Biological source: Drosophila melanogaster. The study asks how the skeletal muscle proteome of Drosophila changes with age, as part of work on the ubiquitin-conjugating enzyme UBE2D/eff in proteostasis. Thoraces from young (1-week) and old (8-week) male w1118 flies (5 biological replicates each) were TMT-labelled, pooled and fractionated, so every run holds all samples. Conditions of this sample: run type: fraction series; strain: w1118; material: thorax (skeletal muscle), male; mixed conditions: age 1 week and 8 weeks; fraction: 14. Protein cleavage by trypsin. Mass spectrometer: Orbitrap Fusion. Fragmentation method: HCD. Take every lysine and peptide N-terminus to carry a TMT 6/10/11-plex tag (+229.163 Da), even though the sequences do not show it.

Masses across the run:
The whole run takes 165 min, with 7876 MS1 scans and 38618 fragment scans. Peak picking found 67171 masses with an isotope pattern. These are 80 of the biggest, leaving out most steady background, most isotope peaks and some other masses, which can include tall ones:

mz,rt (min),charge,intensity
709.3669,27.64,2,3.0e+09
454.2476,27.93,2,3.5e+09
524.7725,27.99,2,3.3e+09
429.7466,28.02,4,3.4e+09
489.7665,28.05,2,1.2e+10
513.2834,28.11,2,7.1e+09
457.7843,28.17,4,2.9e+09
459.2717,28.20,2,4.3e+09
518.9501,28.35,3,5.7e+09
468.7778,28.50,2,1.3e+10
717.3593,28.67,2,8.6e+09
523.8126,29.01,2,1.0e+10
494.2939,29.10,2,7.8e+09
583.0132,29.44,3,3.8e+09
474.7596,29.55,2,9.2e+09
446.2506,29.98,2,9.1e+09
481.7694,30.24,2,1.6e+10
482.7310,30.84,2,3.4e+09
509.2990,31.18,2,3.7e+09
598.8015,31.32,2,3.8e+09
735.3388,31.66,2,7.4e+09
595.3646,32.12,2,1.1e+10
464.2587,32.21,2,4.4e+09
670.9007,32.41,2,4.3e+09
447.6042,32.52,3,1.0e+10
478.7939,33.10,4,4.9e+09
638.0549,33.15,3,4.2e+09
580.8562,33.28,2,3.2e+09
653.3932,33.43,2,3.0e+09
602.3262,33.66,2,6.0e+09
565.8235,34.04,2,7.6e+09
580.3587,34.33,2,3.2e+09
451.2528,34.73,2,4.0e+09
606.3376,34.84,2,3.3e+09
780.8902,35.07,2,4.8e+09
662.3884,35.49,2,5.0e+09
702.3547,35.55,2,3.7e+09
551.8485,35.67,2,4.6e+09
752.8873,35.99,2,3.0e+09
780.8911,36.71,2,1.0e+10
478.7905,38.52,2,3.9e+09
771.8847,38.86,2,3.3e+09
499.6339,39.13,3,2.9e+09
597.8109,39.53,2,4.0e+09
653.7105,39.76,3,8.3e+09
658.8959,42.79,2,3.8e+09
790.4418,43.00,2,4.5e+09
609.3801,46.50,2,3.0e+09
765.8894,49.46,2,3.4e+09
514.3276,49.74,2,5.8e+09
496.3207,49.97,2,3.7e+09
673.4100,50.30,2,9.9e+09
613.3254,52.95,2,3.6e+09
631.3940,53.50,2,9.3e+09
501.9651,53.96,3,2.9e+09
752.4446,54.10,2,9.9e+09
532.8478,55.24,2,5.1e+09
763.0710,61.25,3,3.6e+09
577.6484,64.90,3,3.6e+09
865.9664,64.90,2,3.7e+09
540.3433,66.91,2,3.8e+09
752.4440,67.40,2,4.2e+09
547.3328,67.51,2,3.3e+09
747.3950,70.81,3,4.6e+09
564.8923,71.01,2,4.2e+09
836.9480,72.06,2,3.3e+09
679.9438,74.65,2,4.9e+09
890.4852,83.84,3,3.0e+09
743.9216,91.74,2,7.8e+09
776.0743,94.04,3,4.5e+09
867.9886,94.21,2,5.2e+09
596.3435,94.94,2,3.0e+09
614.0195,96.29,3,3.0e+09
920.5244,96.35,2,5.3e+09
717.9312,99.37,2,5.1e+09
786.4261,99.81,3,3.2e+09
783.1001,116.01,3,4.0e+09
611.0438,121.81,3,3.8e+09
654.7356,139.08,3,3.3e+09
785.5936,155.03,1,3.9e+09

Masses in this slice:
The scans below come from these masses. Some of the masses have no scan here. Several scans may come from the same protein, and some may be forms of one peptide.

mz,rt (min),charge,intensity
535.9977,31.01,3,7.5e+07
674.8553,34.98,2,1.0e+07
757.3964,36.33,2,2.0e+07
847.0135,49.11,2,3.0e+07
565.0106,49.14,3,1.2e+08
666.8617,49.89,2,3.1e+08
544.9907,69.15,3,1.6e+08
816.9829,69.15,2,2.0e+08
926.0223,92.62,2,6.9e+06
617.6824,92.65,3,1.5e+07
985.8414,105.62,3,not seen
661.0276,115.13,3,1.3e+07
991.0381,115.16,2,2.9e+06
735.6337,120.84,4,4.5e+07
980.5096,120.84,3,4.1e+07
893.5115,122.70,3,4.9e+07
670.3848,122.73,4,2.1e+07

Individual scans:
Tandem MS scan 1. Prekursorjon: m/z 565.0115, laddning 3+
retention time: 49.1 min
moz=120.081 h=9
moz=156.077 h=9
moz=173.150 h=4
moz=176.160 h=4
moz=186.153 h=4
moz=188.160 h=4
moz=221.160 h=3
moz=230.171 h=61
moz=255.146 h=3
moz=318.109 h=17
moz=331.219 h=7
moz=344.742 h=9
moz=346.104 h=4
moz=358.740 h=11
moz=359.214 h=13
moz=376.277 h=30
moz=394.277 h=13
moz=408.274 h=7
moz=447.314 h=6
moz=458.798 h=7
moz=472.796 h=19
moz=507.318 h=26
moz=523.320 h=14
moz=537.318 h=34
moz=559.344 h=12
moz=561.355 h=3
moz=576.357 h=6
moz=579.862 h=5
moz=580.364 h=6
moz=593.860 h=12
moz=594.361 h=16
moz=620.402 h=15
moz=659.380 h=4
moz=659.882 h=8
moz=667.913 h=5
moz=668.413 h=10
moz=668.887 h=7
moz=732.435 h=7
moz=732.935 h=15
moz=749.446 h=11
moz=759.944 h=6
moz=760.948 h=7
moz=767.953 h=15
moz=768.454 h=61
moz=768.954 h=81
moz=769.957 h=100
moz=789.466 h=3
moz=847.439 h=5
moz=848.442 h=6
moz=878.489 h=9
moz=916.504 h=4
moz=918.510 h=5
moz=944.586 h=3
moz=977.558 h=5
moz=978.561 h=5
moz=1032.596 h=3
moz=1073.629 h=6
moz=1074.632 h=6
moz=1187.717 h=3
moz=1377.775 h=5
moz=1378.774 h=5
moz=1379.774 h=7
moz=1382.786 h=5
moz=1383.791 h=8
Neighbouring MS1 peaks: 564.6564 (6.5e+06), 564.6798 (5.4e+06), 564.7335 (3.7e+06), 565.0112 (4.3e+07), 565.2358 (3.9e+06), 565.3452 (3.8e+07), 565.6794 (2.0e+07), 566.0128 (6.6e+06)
Assignments:
y1	376.277
y2	507.318
y3	620.402
y4	749.446
y5	878.489
y6	977.558
y7^2	667.913
b1	359.214
b2^2	358.740
b3^2	408.274
b4	944.586
b4^2	472.796
b5	1073.629
b5^2	537.318
b6^2	593.860
b7^2	659.380
a1	331.219
cleaved tag	230.171
b6^2 M+1	594.361
y6 M+1	978.561
b5 M+1	1074.632
Potential peptides:
#1 EKVEEIMK, 99%
Protein: Mitochondrial proton/calcium exchanger protein (Letm1, P91927)

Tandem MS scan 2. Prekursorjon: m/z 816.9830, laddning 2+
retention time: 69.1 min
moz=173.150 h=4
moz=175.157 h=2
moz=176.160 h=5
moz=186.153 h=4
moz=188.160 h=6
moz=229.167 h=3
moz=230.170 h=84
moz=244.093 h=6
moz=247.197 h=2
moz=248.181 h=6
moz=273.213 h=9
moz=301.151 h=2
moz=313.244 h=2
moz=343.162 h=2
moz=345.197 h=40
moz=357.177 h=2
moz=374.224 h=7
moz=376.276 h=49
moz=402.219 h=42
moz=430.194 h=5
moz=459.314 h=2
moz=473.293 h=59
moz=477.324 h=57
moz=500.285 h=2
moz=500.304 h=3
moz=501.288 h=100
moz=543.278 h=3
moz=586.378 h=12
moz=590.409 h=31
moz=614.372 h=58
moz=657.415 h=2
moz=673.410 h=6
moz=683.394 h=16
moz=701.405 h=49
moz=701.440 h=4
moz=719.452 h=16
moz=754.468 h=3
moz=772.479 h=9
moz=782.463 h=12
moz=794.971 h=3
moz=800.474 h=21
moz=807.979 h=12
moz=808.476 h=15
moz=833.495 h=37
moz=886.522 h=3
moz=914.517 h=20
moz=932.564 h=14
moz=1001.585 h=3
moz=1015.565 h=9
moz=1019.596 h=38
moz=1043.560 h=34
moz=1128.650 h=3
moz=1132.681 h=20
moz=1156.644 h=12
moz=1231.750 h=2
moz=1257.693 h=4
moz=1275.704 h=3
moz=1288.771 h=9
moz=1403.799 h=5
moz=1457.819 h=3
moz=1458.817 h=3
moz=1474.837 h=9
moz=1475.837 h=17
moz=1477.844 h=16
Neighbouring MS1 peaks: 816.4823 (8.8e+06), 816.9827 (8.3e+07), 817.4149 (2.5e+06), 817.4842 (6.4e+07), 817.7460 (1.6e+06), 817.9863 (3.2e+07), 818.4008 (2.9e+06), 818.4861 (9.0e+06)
Assignments:
y1	376.276
y2	477.324
y3	590.409
y4	719.452
y5	833.495
y6	932.564
y7	1019.596
y8	1132.681
y9	1231.750
y10	1288.771
b1	345.197
b2	402.219
b3	501.288
b4	614.372
b5	701.405
b6	800.474
b7	914.517
b8	1043.560
b9	1156.644
b10	1257.693
y2-18	459.314
y4-18	701.440
y7-18	1001.585
b5-18	683.394
b6-18	782.463
a2	374.224
a3	473.293
a4	586.378
a5	673.410
a6	772.479
a7	886.522
a8	1015.565
a9	1128.650
parent-18^2	807.979
parent-17^2	808.476
int(NE)	244.093
int(SVN)	301.151
int(VNE)	343.162
int(NEI)	357.177
int(SVNE)	430.194
cleaved tag	230.170
Potential peptides:
#1 DGVISVNEITK, 99%
Protein: Mitochondrial proton/calcium exchanger protein (Letm1, P91927)

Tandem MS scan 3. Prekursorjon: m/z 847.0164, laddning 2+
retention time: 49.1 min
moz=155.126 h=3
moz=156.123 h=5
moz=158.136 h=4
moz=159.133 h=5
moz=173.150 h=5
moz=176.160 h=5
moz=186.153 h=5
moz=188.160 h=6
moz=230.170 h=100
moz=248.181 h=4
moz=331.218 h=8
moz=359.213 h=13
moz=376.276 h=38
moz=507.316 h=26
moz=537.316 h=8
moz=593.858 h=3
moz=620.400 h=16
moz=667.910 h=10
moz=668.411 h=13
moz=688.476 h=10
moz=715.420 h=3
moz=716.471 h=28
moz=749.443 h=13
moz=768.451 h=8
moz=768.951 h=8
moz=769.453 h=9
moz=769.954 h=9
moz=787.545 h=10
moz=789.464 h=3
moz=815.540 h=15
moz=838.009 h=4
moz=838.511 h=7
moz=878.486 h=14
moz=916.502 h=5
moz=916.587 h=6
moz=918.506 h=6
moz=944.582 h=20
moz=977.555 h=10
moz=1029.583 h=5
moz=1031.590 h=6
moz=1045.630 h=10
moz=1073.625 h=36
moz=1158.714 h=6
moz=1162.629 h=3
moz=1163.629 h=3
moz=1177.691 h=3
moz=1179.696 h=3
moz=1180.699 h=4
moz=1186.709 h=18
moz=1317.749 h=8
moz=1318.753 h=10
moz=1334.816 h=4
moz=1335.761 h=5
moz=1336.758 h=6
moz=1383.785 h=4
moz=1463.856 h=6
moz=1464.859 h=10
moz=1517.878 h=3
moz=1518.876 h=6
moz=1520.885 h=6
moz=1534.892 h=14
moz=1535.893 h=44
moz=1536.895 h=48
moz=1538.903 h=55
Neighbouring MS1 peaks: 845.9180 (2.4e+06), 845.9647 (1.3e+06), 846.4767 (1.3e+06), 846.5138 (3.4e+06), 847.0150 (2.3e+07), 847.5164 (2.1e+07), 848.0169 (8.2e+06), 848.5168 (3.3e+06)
Same neutral mass as scan 1, at another charge and at about the same time. The peaks in common include that scan's b6^2, y1, y2, y3, y4, y5, y6 and y7^2.
Assignments:
y1	376.276
y2	507.316
y3	620.400
y4	749.443
y5	878.486
y6	977.555
y7	1334.816
y7^2	667.910
b1	359.213
b2	716.471
b3	815.540
b4	944.582
b5	1073.625
b5^2	537.316
b6	1186.709
b6^2	593.858
b7	1317.749
a1	331.218
a2	688.476
a3	787.545
a4	916.587
a5	1045.630
a6	1158.714
parent-18^2	838.009
int(KVEE)	715.420
cleaved tag	230.170
y7^2 M+1	668.411
parent-18^2 M+1	838.511
b7 M+1	1318.753
Potential peptides:
#1 EKVEEIMK, 99%
Protein: Mitochondrial proton/calcium exchanger protein (Letm1, P91927)

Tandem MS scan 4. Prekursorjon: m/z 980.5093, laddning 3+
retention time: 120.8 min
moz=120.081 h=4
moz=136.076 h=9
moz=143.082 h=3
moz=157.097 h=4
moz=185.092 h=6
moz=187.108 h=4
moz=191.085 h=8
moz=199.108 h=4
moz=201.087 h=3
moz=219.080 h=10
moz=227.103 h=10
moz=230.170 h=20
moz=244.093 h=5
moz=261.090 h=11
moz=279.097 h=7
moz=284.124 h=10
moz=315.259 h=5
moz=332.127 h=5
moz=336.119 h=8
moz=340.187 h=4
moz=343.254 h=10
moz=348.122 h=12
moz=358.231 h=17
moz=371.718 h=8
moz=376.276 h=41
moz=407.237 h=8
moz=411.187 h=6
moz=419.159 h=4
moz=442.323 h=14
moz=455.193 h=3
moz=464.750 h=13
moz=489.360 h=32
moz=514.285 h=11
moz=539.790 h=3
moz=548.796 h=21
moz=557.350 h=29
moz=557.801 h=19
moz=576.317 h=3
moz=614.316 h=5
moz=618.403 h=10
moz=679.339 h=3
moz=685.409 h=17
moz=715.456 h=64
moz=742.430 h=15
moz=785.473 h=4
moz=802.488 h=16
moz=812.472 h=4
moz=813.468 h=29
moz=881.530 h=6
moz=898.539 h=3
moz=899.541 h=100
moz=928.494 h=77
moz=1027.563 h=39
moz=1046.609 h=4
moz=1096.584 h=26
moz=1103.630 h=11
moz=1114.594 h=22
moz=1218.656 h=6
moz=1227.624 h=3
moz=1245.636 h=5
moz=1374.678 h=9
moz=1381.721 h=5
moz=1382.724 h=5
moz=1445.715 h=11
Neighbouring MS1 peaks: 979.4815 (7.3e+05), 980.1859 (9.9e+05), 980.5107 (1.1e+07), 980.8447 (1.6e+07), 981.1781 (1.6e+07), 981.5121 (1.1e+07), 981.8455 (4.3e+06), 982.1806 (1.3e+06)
Assignments:
y1	376.276
y2	489.360
y3	618.403
y4	715.456
y4^2	358.231
y5	802.488
y6	899.541
y7	1046.609
y8	1103.630
y9	1218.656
y10	1381.721
b1	343.254
b2	442.323
b3	557.350
b4	685.409
b5	742.430
b6	813.468
b7	928.494
b8	1027.563
b9	1114.594
b10	1245.636
b11	1374.678
b12	1445.715
y6-18	881.530
b9-18	1096.584
b10-18	1227.624
a1	315.259
a6	785.473
int(PS-28)	157.097
int(PS)	185.092
int(VS)	187.108
int(SM-28)	191.085
int(PE-28)	199.108
int(EA)	201.087
int(SM)	219.080
int(PE)	227.103
int(DQ)	244.093
int(ME)	261.090
int(YD)	279.097
int(MEA)	332.127
int(YDG)	336.119
int(PEI)	340.187
int(SME)	348.122
int(PSPE)	411.187
int(SMEA)	419.159
imm. F	120.081
imm. Y	136.076
cleaved tag	230.170
y10 M+1	1382.724
Potential peptides:
#1 IVDQGADVSMEAIYDGFPSPEIK, 99%
Protein: Isoform B of Titin (sls, Q9I7U4-3) (or a close relative)

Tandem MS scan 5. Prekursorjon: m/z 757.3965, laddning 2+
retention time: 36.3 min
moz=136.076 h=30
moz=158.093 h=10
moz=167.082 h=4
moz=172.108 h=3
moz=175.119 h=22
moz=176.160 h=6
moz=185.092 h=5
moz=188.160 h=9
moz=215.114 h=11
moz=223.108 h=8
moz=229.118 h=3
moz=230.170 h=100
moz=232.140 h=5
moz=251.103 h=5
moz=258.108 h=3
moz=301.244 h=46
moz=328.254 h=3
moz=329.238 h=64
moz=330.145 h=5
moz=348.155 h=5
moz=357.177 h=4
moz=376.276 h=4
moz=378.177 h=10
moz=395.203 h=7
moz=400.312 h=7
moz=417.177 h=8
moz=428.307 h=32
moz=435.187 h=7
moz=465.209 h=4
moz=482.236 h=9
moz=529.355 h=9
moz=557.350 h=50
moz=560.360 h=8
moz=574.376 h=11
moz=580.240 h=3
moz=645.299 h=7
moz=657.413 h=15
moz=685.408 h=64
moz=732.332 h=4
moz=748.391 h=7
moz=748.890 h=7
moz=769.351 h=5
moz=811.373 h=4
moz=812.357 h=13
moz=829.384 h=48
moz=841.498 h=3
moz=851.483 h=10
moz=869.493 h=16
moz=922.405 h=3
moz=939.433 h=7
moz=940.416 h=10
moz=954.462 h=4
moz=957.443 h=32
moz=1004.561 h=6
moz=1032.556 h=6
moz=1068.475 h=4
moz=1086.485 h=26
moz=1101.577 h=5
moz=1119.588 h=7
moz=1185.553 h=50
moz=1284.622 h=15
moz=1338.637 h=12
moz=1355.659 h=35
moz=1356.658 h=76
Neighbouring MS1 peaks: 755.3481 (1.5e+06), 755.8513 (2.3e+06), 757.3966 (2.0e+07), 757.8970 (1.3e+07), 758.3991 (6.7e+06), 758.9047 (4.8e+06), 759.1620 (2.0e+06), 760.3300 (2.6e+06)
Assignments:
y1	175.119
y2	232.140
y3	395.203
y4	482.236
y5	645.299
y6	732.332
y7	829.384
y8	957.443
y9	1086.485
y10	1185.553
b1	329.238
b2	428.307
b3	557.350
b4	685.408
b6	869.493
b7	1032.556
b8	1119.588
y1-17	158.093
y2-17	215.114
y3-17	378.177
y4-17	465.209
y7-18	811.373
y7-17	812.357
y8-18	939.433
y8-17	940.416
y9-18	1068.475
b6-18	851.483
b8-18	1101.577
a1	301.244
a2	400.312
a3	529.355
a4	657.413
a6	841.498
a7	1004.561
parent-18^2	748.391
parent-17^2	748.890
int(PS-18)	167.082
int(PS)	185.092
int(SY-28)	223.108
int(VE)	229.118
int(SY)	251.103
int(EQ)	258.108
int(PSY-18)	330.145
int(PSY)	348.155
int(VEQ)	357.177
int(PSYS)	435.187
imm. Y	136.076
cleaved tag	230.170
Potential peptides:
#1 VVEQPSYSYGR, 99%
Protein: LD43171p (Dmel\CG32564, Q8IR01)

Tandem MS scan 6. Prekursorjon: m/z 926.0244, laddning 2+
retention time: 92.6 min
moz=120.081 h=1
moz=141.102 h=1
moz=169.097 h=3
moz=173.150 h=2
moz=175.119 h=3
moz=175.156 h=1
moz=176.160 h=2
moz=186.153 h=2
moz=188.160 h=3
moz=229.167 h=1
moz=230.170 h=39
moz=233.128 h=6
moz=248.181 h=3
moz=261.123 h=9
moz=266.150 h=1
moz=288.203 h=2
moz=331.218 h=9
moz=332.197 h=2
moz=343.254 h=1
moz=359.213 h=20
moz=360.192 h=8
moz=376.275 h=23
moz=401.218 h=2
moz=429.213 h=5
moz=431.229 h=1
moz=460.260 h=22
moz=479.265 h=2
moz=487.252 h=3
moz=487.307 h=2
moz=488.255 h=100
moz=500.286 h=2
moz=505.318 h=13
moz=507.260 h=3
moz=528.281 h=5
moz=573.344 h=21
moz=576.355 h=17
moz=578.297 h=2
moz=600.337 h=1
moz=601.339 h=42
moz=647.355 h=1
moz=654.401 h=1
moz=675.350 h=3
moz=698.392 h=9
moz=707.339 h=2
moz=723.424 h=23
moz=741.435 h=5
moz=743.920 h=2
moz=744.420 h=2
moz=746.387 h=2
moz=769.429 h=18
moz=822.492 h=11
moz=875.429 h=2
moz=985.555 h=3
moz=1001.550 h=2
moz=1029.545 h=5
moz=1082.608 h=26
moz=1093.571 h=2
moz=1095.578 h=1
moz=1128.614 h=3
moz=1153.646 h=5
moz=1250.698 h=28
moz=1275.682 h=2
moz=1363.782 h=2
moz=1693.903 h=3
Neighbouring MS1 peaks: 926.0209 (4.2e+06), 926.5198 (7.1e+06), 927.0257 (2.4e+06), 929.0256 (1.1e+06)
Assignments:
y1	376.275
y2	505.318
y3	576.355
y4	723.424
y5	822.492
y6	985.555
y7	1082.608
y8	1153.646
y9	1250.698
y10	1363.782
b1	359.213
b2	488.255
b3	601.339
b4	698.392
b5	769.429
b7	1029.545
b8	1128.614
b9	1275.682
y2-18	487.307
a1	331.218
a2	460.260
a3	573.344
a5	741.435
a7	1001.550
int(PA-28)	141.102
int(PA)	169.097
int(PY-28)	233.128
int(PY)	261.123
int(PAP)	266.150
int(PYV)	360.192
int(PAPY)	429.213
int(APYV)	431.229
int(PYVF)	507.260
int(PAPYV)	528.281
int(PYVFA)	578.297
int(PAPYVF)	675.350
int(PYVFAE)	707.339
imm. F	120.081
cleaved tag	230.170
Potential peptides:
#1 EEIPAPYVFAEK, 90%
Protein: Mitochondrial proton/calcium exchanger protein (Letm1, P91927)

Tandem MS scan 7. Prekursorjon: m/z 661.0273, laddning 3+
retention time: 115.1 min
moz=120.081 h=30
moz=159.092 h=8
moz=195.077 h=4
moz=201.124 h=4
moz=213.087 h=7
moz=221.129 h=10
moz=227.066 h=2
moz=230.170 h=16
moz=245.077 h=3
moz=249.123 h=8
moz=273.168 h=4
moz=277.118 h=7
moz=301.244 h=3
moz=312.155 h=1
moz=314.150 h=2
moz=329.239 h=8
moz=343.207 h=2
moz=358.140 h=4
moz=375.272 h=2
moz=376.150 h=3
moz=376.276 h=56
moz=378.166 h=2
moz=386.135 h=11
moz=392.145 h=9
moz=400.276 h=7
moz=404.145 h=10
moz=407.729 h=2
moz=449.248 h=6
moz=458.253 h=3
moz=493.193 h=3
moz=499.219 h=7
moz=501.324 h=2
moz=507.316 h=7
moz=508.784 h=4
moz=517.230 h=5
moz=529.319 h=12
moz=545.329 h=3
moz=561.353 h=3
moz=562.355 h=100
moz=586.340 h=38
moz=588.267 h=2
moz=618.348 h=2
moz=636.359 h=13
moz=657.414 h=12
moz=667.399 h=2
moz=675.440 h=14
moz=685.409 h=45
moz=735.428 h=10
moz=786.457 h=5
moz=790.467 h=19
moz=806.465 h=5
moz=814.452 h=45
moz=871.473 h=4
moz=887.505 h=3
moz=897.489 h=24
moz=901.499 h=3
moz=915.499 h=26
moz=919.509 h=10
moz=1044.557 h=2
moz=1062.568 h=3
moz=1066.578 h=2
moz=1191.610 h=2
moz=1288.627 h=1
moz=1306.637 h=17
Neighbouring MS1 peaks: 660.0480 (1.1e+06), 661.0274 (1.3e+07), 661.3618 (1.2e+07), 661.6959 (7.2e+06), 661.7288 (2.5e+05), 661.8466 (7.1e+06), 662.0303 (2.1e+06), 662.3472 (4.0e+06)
Assignments:
y1	376.276
y2	562.355
y3	675.440
y4	790.467
y5	919.509
y6	1066.578
b1	329.239
b2	400.276
b3	529.319
b4	586.340
b5	685.409
b6	814.452
b7	915.499
b8	1062.568
b9	1191.610
b10	1306.637
y2-17	545.329
y2-17^2	273.168
y5-18	901.499
b5-18	667.399
b7-18	897.489
b8-18	1044.557
b10-18	1288.627
a1	301.244
a3	501.324
a5	657.414
a6	786.457
a7	887.505
int(TF-28)	221.129
int(ED-18)	227.066
int(ED)	245.077
int(TF)	249.123
int(FE)	277.118
int(ETF)	378.166
int(FED)	392.145
int(TFED)	493.193
imm. F	120.081
imm. W	159.092
cleaved tag	230.170
Potential peptides:
#1 VAEGVETFEDIWK, 99%
Protein: CCR4-NOT transcription complex subunit 3 (Not3, Q7K126)

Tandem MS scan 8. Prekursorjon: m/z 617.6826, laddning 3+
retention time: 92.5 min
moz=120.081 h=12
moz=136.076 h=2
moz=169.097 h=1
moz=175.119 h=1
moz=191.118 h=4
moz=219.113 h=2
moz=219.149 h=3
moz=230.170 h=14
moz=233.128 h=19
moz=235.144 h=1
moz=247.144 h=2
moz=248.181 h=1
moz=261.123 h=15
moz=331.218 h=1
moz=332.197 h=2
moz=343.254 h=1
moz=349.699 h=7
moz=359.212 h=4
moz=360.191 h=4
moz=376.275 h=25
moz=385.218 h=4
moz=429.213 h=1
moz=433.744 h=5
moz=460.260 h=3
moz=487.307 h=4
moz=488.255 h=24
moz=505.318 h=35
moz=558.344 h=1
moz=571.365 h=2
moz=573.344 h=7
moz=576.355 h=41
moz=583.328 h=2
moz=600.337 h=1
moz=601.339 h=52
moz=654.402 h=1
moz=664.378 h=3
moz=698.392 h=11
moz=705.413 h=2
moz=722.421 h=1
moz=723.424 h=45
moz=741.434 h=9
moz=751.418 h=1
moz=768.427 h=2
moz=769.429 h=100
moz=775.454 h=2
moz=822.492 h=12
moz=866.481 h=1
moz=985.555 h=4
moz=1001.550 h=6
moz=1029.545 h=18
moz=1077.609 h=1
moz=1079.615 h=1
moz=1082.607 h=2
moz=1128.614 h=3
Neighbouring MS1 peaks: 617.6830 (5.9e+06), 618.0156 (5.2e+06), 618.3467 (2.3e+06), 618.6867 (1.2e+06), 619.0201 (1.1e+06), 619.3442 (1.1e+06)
The same neutral mass as scan 6, at another charge and at about the same time. Shared peaks include that scan's b8, y1, y2, y3, y4, y5, y6 and y7.
Assignments:
y1	376.275
y2	505.318
y3	576.355
y4	723.424
y5	822.492
y6	985.555
y7	1082.607
b1	359.212
b2	488.255
b3	601.339
b4	698.392
b5	769.429
b6	866.481
b7	1029.545
b8	1128.614
y2-18	487.307
y3-18	558.344
y4-18	705.413
b3-18	583.328
b5-18	751.418
a1	331.218
a2	460.260
a3	573.344
a5	741.434
a7	1001.550
int(PA)	169.097
int(FA-28)	191.118
int(FA)	219.113
int(VF-28)	219.149
int(PY-28)	233.128
int(VF)	247.144
int(PY)	261.123
int(PYV)	360.191
int(PAPY)	429.213
imm. F	120.081
imm. Y	136.076
cleaved tag	230.170
Potential peptides:
#1 EEIPAPYVFAEK, 99%
Protein: Mitochondrial proton/calcium exchanger protein (Letm1, P91927)

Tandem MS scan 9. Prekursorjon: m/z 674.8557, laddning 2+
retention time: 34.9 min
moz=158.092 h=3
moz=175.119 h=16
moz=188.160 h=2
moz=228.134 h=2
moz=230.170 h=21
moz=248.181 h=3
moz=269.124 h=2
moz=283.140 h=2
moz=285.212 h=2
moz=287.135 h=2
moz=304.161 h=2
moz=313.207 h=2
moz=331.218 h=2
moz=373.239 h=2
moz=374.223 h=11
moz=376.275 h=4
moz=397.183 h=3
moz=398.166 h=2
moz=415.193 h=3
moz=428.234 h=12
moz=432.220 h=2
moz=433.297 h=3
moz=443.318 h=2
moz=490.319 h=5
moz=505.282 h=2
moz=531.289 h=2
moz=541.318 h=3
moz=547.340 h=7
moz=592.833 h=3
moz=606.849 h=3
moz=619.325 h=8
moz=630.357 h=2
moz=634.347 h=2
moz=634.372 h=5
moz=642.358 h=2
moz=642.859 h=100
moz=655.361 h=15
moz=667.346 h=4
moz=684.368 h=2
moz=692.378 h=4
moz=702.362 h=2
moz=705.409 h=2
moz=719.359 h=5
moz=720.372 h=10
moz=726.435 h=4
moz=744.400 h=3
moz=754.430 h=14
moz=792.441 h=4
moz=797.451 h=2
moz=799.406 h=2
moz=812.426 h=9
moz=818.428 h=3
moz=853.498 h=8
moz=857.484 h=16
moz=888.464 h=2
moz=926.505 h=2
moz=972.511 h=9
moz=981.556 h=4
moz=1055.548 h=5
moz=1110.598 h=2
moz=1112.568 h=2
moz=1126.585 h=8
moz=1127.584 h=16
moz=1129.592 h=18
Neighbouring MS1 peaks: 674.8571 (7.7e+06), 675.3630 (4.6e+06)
Assignments:
y1	175.119
y2	304.161
y3	432.220
y4	531.289
y5	630.357
y6	744.400
y7	857.484
y8	972.511
b4	719.359
b5	818.428
y1-17	158.092
y2-17	287.135
y3-17	415.193
b2-64	428.234
b3-64	541.318
b4-64	655.361
b5-64	754.430
b6-64	853.498
b7-64	981.556
b8-64	1110.598
parent-64^2	642.859
cleaved tag	230.170
Potential peptides:
#1 M[+15.9949]DINVVQER, 99%
Protein: Isoform B of Titin (sls, Q9I7U4-3) (or a close relative)

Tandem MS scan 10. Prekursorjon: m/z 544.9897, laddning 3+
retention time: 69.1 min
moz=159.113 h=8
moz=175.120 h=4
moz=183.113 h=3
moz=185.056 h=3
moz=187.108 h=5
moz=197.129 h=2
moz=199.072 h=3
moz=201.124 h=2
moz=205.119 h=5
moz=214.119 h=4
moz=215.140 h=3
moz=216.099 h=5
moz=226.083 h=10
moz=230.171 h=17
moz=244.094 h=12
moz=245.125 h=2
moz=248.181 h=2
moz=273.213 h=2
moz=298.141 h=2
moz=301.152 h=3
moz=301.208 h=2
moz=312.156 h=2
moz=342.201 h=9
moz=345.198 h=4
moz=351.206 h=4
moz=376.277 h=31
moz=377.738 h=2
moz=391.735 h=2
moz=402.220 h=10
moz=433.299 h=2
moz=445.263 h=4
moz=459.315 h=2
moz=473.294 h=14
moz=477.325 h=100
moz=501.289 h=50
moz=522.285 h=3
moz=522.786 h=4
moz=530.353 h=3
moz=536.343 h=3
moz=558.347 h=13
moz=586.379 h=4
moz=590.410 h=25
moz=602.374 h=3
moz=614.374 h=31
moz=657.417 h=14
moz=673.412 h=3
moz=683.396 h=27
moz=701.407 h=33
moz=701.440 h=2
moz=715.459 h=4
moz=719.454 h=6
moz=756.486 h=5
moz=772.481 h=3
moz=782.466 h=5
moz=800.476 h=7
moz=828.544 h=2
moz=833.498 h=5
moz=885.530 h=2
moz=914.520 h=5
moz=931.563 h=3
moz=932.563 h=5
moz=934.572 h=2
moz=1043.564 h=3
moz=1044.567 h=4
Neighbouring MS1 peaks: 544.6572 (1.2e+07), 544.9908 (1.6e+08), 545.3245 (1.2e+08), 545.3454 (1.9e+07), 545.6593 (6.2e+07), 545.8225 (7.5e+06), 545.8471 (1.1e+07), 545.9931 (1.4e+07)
Same neutral mass as scan 2, at another charge and at about the same time. Recurring here: that scan's b7, b8, y1, y2, y3, y4, y5 and y6.
Assignments:
y1	376.277
y2	477.325
y3	590.410
y4	719.454
y5	833.498
y6	932.563
b1	345.198
b2	402.220
b3	501.289
b4	614.374
b5	701.407
b6	800.476
b7	914.520
b8	1043.564
y2-18	459.315
y4-18	701.440
b5-18	683.396
b6-18	782.466
a3	473.294
a4	586.379
a5	673.412
a6	772.481
int(SV-28)	159.113
int(IS-18)	183.113
int(SV)	187.108
int(IT-18)	197.129
int(IS)	201.124
int(VN)	214.119
int(IT)	215.140
int(NE-28)	216.099
int(NE-18)	226.083
int(NE)	244.094
int(SVN)	301.152
cleaved tag	230.171
b8 M+1	1044.567
Potential peptides:
#1 DGVISVNEITK, 99%
Protein: Mitochondrial proton/calcium exchanger protein (Letm1, P91927)

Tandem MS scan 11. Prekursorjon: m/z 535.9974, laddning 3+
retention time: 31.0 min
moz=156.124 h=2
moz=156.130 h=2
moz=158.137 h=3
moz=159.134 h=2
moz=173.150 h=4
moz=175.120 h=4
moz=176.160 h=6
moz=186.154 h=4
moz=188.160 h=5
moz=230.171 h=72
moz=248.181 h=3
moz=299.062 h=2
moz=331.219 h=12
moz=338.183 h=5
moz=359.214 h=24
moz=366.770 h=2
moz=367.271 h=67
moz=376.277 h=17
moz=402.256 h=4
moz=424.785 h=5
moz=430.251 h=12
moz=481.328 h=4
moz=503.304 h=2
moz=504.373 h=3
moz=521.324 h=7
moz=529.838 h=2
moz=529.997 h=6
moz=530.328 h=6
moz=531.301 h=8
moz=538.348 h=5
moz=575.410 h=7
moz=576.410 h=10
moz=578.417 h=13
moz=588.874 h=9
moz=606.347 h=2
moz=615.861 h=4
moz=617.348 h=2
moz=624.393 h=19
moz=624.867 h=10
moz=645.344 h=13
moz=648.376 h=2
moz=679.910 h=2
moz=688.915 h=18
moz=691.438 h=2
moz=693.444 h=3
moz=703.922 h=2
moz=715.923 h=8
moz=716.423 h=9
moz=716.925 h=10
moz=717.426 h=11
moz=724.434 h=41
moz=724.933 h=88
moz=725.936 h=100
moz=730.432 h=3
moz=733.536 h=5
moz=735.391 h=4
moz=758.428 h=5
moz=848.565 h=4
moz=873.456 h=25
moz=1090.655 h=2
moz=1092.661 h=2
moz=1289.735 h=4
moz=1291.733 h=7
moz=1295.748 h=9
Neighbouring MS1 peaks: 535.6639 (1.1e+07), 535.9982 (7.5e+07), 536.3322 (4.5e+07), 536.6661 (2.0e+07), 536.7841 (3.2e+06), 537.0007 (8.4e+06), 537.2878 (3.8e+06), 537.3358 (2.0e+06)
Assignments:
y1	376.277
y2	733.536
y2^2	367.271
y3	848.565
y3^2	424.785
y4^2	481.328
y5^2	538.348
y6^2	588.874
y7^2	624.393
b1	359.214
b2	430.251
b3	531.301
b4	645.344
b5	758.428
b6	873.456
b7^2	615.861
y5-17^2	529.838
a1	331.219
a2	402.256
a3	503.304
a4	617.348
a5	730.432
parent-18^3	529.997
parent-17^3	530.328
cleaved tag	230.171
Potential peptides:
#1 EATNIDKK, 99%
Protein: Mitochondrial proton/calcium exchanger protein (Letm1, P91927)

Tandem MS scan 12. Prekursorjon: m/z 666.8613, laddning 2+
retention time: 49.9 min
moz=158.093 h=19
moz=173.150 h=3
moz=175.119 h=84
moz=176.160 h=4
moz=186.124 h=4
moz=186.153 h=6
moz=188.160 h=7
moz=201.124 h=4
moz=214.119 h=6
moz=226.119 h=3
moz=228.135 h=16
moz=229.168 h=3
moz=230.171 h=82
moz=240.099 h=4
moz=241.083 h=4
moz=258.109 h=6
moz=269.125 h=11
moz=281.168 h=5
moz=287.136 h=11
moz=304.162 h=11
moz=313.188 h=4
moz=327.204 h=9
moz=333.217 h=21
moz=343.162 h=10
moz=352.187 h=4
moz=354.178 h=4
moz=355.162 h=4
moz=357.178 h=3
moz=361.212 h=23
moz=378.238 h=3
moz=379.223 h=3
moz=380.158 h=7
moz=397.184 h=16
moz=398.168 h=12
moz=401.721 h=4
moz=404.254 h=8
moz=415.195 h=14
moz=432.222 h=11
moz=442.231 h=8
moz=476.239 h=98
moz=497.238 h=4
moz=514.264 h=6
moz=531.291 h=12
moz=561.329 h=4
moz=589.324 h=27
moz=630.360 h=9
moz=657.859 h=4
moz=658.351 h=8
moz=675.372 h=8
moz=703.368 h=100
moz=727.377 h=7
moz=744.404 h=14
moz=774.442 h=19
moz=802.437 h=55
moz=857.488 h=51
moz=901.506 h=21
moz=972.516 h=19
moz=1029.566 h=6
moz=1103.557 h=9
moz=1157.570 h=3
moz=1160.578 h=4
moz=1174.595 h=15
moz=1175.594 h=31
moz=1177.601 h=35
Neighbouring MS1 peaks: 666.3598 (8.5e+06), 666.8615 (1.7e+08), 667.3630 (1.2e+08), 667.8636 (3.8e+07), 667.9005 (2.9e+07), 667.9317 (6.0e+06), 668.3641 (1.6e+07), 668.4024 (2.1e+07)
Relative to scan 9, this peptide measures about 15.99 Da lighter. Recurring here: that scan's y1, y2, y3, y4, y5, y6, y7 and y8. Moved by the same mass: that scan's b4 to 703.368, b5 to 802.437.
Assignments:
y1	175.119
y2	304.162
y3	432.222
y4	531.291
y5	630.360
y6	744.404
y7	857.488
y8	972.516
b1	361.212
b2	476.239
b3	589.324
b4	703.368
b5	802.437
b6	901.506
b7	1029.566
y1-17	158.093
y2-17	287.136
y3-17	415.195
y4-17	514.264
y6-17	727.377
a1	333.217
a3	561.329
a4	675.372
a5	774.442
parent-18^2	657.859
parent-17^2	658.351
int(NV-28)	186.124
int(NV)	214.119
int(IN)	228.135
int(QE-18)	240.099
int(QE)	258.109
int(NVV)	313.188
int(INV)	327.204
int(DIN)	343.162
int(VQE)	357.178
int(DINV)	442.231
cleaved tag	230.171
Potential peptides:
#1 MDINVVQER, 99%
Protein: Isoform B of Titin (sls, Q9I7U4-3) (or a close relative)

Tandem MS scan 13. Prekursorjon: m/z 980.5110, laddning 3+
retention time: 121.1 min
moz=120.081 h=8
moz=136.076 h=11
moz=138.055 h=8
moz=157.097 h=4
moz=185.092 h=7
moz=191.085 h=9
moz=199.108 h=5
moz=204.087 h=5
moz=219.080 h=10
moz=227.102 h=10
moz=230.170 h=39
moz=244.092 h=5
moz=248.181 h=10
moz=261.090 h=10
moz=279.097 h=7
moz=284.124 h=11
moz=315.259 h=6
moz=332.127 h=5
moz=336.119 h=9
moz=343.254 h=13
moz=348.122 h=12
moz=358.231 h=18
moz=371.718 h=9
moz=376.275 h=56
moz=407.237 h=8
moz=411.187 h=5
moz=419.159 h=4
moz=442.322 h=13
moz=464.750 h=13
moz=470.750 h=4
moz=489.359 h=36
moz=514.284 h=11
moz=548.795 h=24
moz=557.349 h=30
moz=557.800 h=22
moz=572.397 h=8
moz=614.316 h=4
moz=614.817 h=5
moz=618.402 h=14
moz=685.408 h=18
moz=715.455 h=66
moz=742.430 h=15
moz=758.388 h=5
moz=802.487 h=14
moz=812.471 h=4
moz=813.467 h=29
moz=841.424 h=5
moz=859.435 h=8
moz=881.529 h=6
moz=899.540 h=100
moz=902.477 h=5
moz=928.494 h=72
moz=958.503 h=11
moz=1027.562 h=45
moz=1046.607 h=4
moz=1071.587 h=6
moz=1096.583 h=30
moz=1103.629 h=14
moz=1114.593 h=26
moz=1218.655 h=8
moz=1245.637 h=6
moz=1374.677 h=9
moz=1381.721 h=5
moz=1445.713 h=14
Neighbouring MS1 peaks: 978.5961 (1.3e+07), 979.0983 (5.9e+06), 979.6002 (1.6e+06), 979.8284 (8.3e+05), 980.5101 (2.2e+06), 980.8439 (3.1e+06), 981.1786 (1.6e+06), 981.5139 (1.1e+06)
The same precursor as scan 4 and at about the same time. Shared peaks include scan 4's y4, y4^2, y5, y6, y7, y8, y9 and y10.
Assignments:
y1	376.275
y2	489.359
y3	618.402
y4	715.455
y4^2	358.231
y5	802.487
y6	899.540
y7	1046.607
y8	1103.629
y9	1218.655
y10	1381.721
b1	343.254
b2	442.322
b3	557.349
b4	685.408
b5	742.430
b6	813.467
b7	928.494
b8	1027.562
b9	1114.593
b10	1245.637
b11	1374.677
b12	1445.713
y6-18	881.529
b9-18	1096.583
a1	315.259
int(PS-28)	157.097
int(PS)	185.092
int(SM-28)	191.085
int(PE-28)	199.108
int(SM)	219.080
int(PE)	227.102
int(DQ)	244.092
int(ME)	261.090
int(YD)	279.097
int(MEA)	332.127
int(YDG)	336.119
int(SME)	348.122
int(PSPE)	411.187
int(SMEA)	419.159
imm. F	120.081
imm. Y	136.076
cleaved tag	230.170
Potential peptides:
#1 IVDQGADVSMEAIYDGFPSPEIK, 99%
Protein: Isoform B of Titin (sls, Q9I7U4-3) (or a close relative)

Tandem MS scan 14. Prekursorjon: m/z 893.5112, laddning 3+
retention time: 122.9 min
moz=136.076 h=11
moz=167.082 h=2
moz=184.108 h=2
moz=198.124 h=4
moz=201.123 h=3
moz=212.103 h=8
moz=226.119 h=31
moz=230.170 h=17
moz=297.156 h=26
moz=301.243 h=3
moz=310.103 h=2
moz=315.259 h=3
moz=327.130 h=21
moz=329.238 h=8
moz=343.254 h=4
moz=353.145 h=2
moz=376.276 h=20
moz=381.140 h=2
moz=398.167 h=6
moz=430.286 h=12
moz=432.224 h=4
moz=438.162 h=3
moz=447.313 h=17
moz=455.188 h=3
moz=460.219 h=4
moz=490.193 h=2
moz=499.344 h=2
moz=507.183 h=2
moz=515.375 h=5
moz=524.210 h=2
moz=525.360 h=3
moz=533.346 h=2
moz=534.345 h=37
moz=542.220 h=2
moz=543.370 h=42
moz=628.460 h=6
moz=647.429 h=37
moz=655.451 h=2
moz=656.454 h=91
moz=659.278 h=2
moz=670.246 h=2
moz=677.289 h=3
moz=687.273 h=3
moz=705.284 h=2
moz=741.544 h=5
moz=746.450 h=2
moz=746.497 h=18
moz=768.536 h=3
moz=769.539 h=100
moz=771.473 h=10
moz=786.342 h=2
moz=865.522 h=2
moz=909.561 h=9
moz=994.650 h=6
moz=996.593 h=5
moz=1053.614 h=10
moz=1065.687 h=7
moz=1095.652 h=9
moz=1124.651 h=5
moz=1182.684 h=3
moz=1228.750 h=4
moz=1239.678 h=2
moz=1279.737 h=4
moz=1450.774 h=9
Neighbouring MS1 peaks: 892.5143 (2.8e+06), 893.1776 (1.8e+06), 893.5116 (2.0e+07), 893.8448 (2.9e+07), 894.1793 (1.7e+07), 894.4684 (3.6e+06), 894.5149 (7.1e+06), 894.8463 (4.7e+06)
Assignments:
y1	376.276
y2	447.313
y3	534.345
y4	647.429
y5	746.497
y6	909.561
y7	996.593
y8	1053.614
y9	1124.651
y10	1239.678
y12	1450.774
b1	329.238
b2	430.286
b3	543.370
b4	656.454
b5	769.539
b7	994.650
b8	1065.687
b9	1228.750
b3-18	525.360
a1	301.243
a3	515.375
a4	628.460
a5	741.544
int(PN-28)	184.108
int(PQ-28)	198.124
int(LS)	201.123
int(PN)	212.103
int(PQ)	226.119
int(PQA)	297.156
int(PND)	327.130
int(PNDA)	398.167
int(PNDAG)	455.188
int(PQAY)	460.219
int(YPND)	490.193
int(PNDAGS)	542.220
imm. Y	136.076
cleaved tag	230.170
Potential peptides:
#1 VTLIIPQAYPNDAGSYVLSAK, 99%
Protein: Isoform B of Titin (sls, Q9I7U4-3) (or a close relative)

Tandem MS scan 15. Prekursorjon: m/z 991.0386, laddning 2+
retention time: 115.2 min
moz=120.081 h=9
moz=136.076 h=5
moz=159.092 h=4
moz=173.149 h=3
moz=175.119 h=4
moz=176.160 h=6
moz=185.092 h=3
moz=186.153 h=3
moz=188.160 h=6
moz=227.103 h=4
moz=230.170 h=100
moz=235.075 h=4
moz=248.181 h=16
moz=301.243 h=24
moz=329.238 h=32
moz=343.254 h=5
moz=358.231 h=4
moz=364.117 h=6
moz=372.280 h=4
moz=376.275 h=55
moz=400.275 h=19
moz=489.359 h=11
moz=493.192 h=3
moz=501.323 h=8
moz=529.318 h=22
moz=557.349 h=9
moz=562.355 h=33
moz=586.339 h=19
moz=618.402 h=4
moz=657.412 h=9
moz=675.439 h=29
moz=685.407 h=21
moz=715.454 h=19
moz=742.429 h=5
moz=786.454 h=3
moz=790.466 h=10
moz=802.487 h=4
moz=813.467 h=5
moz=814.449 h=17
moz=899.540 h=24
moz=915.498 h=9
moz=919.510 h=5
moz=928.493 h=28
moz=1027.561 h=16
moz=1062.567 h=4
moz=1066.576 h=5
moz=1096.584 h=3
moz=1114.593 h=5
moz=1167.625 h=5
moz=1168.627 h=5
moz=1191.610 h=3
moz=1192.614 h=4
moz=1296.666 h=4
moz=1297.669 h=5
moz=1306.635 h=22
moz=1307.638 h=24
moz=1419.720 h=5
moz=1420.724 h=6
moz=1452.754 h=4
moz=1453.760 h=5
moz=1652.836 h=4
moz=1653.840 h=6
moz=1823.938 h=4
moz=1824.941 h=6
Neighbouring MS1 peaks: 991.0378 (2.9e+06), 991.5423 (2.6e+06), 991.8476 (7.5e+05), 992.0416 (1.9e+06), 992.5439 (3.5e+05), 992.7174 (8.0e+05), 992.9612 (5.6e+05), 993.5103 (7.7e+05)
Same neutral mass as scan 7, at another charge and at about the same time. Shared peaks include that scan's b9, b10, y1, y2, y3, y4, y5 and y6.
Assignments:
y1	376.275
y2	562.355
y3	675.439
y4	790.466
y5	919.510
y6	1066.576
y7	1167.625
y8	1296.666
y10	1452.754
y12	1652.836
b1	329.238
b2	400.275
b3	529.318
b4	586.339
b5	685.407
b6	814.449
b7	915.498
b8	1062.567
b9	1191.610
b10	1306.635
b11	1419.720
a1	301.243
a2	372.280
a3	501.323
a5	657.412
a6	786.454
int(TFED)	493.192
imm. F	120.081
imm. W	159.092
cleaved tag	230.170
y7 M+1	1168.627
b9 M+1	1192.614
y8 M+1	1297.669
b10 M+1	1307.638
b11 M+1	1420.724
y10 M+1	1453.760
y12 M+1	1653.840
Potential peptides:
#1 VAEGVETFEDIWK, 99%
Protein: CCR4-NOT transcription complex subunit 3 (Not3, Q7K126)

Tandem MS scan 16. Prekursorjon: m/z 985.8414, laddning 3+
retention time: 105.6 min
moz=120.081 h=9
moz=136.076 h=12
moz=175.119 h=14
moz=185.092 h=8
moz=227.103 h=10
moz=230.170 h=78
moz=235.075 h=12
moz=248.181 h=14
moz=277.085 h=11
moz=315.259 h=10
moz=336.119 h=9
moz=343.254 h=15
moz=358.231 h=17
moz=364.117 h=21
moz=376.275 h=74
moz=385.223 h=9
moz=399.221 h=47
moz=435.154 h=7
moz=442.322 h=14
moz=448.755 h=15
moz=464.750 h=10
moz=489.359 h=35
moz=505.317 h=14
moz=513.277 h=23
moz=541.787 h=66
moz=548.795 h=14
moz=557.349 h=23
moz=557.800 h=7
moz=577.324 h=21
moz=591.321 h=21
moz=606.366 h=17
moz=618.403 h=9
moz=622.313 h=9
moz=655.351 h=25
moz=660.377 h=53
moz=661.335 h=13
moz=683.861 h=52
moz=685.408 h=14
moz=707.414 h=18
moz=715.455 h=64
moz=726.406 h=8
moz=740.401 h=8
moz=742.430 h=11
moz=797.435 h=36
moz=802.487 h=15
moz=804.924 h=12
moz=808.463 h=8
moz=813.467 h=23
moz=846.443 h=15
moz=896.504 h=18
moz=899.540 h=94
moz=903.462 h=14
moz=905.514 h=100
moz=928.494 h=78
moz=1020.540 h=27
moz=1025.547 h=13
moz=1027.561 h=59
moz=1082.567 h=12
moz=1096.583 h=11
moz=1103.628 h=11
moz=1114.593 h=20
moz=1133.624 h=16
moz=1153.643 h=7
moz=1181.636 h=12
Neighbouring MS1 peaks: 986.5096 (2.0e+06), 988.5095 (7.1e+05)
Against scan 13, this peptide measures about 15.99 Da heavier. The peaks in common include scan 13's y1, y2, y3, y4, y4^2, y5, y6 and y8.
Assignments:
y1	376.275
y2	489.359
y3	618.403
y4	715.455
y4^2	358.231
y5	802.487
y6	899.540
y8	1103.628
b1	343.254
b2	442.322
b3	557.349
b4	685.408
b5	742.430
b6	813.467
b7	928.494
b8	1027.561
b9	1114.593
b9-18	1096.583
a1	315.259
int(PS)	185.092
int(PE)	227.103
int(SM[+15.9949])	235.075
int(M[+15.9949]E)	277.085
int(YDG)	336.119
int(SM[+15.9949]E)	364.117
int(SM[+15.9949]EA)	435.154
imm. F	120.081
imm. Y	136.076
cleaved tag	230.170
Potential peptides:
#1 IVDQGADVSM[+15.9949]EAIYDGFPSPEIK, 99%
Protein: Isoform B of Titin (sls, Q9I7U4-3) (or a close relative)

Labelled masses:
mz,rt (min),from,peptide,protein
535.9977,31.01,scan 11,EATNIDKK,Letm1
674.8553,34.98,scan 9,M[+15.9949]DINVVQER,sls (or a close relative)
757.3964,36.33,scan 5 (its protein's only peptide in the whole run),VVEQPSYSYGR,LD43171p (Q8IR01) (rests on one peptide)
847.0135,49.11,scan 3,EKVEEIMK,Letm1
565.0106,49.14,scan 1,EKVEEIMK,Letm1
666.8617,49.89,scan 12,MDINVVQER,sls (or a close relative)
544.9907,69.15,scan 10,DGVISVNEITK,Letm1
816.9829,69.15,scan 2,DGVISVNEITK,Letm1
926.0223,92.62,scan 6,EEIPAPYVFAEK,Letm1
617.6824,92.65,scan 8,EEIPAPYVFAEK,Letm1
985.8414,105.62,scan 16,IVDQGADVSM[+15.9949]EAIYDGFPSPEIK,sls (or a close relative)
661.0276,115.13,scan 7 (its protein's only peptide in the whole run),VAEGVETFEDIWK,Not3 (rests on one peptide)
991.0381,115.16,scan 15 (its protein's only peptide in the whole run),VAEGVETFEDIWK,Not3 (rests on one peptide)
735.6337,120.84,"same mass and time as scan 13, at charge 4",IVDQGADVSMEAIYDGFPSPEIK,sls (or a close relative)
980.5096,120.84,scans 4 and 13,IVDQGADVSMEAIYDGFPSPEIK,sls (or a close relative)
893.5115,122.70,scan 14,VTLIIPQAYPNDAGSYVLSAK,sls (or a close relative)
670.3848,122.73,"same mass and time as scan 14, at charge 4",VTLIIPQAYPNDAGSYVLSAK,sls (or a close relative)

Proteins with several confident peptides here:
- Scans 1, 2, 3, 6, 8, 10 and 11: 4 peptides of Mitochondrial proton/calcium exchanger protein (Letm1, P91927). These scans cover residues 115-122, 523-534, 704-714 and 722-729 of its 1013 residues.
- Scans 4, 9, 12, 13, 14 and 16: 3 peptides of Isoform B of Titin (sls, Q9I7U4-3). These scans cover residues 23-31, 476-496 and 987-1009 of its 17970 residues. Each could also come from a close relative.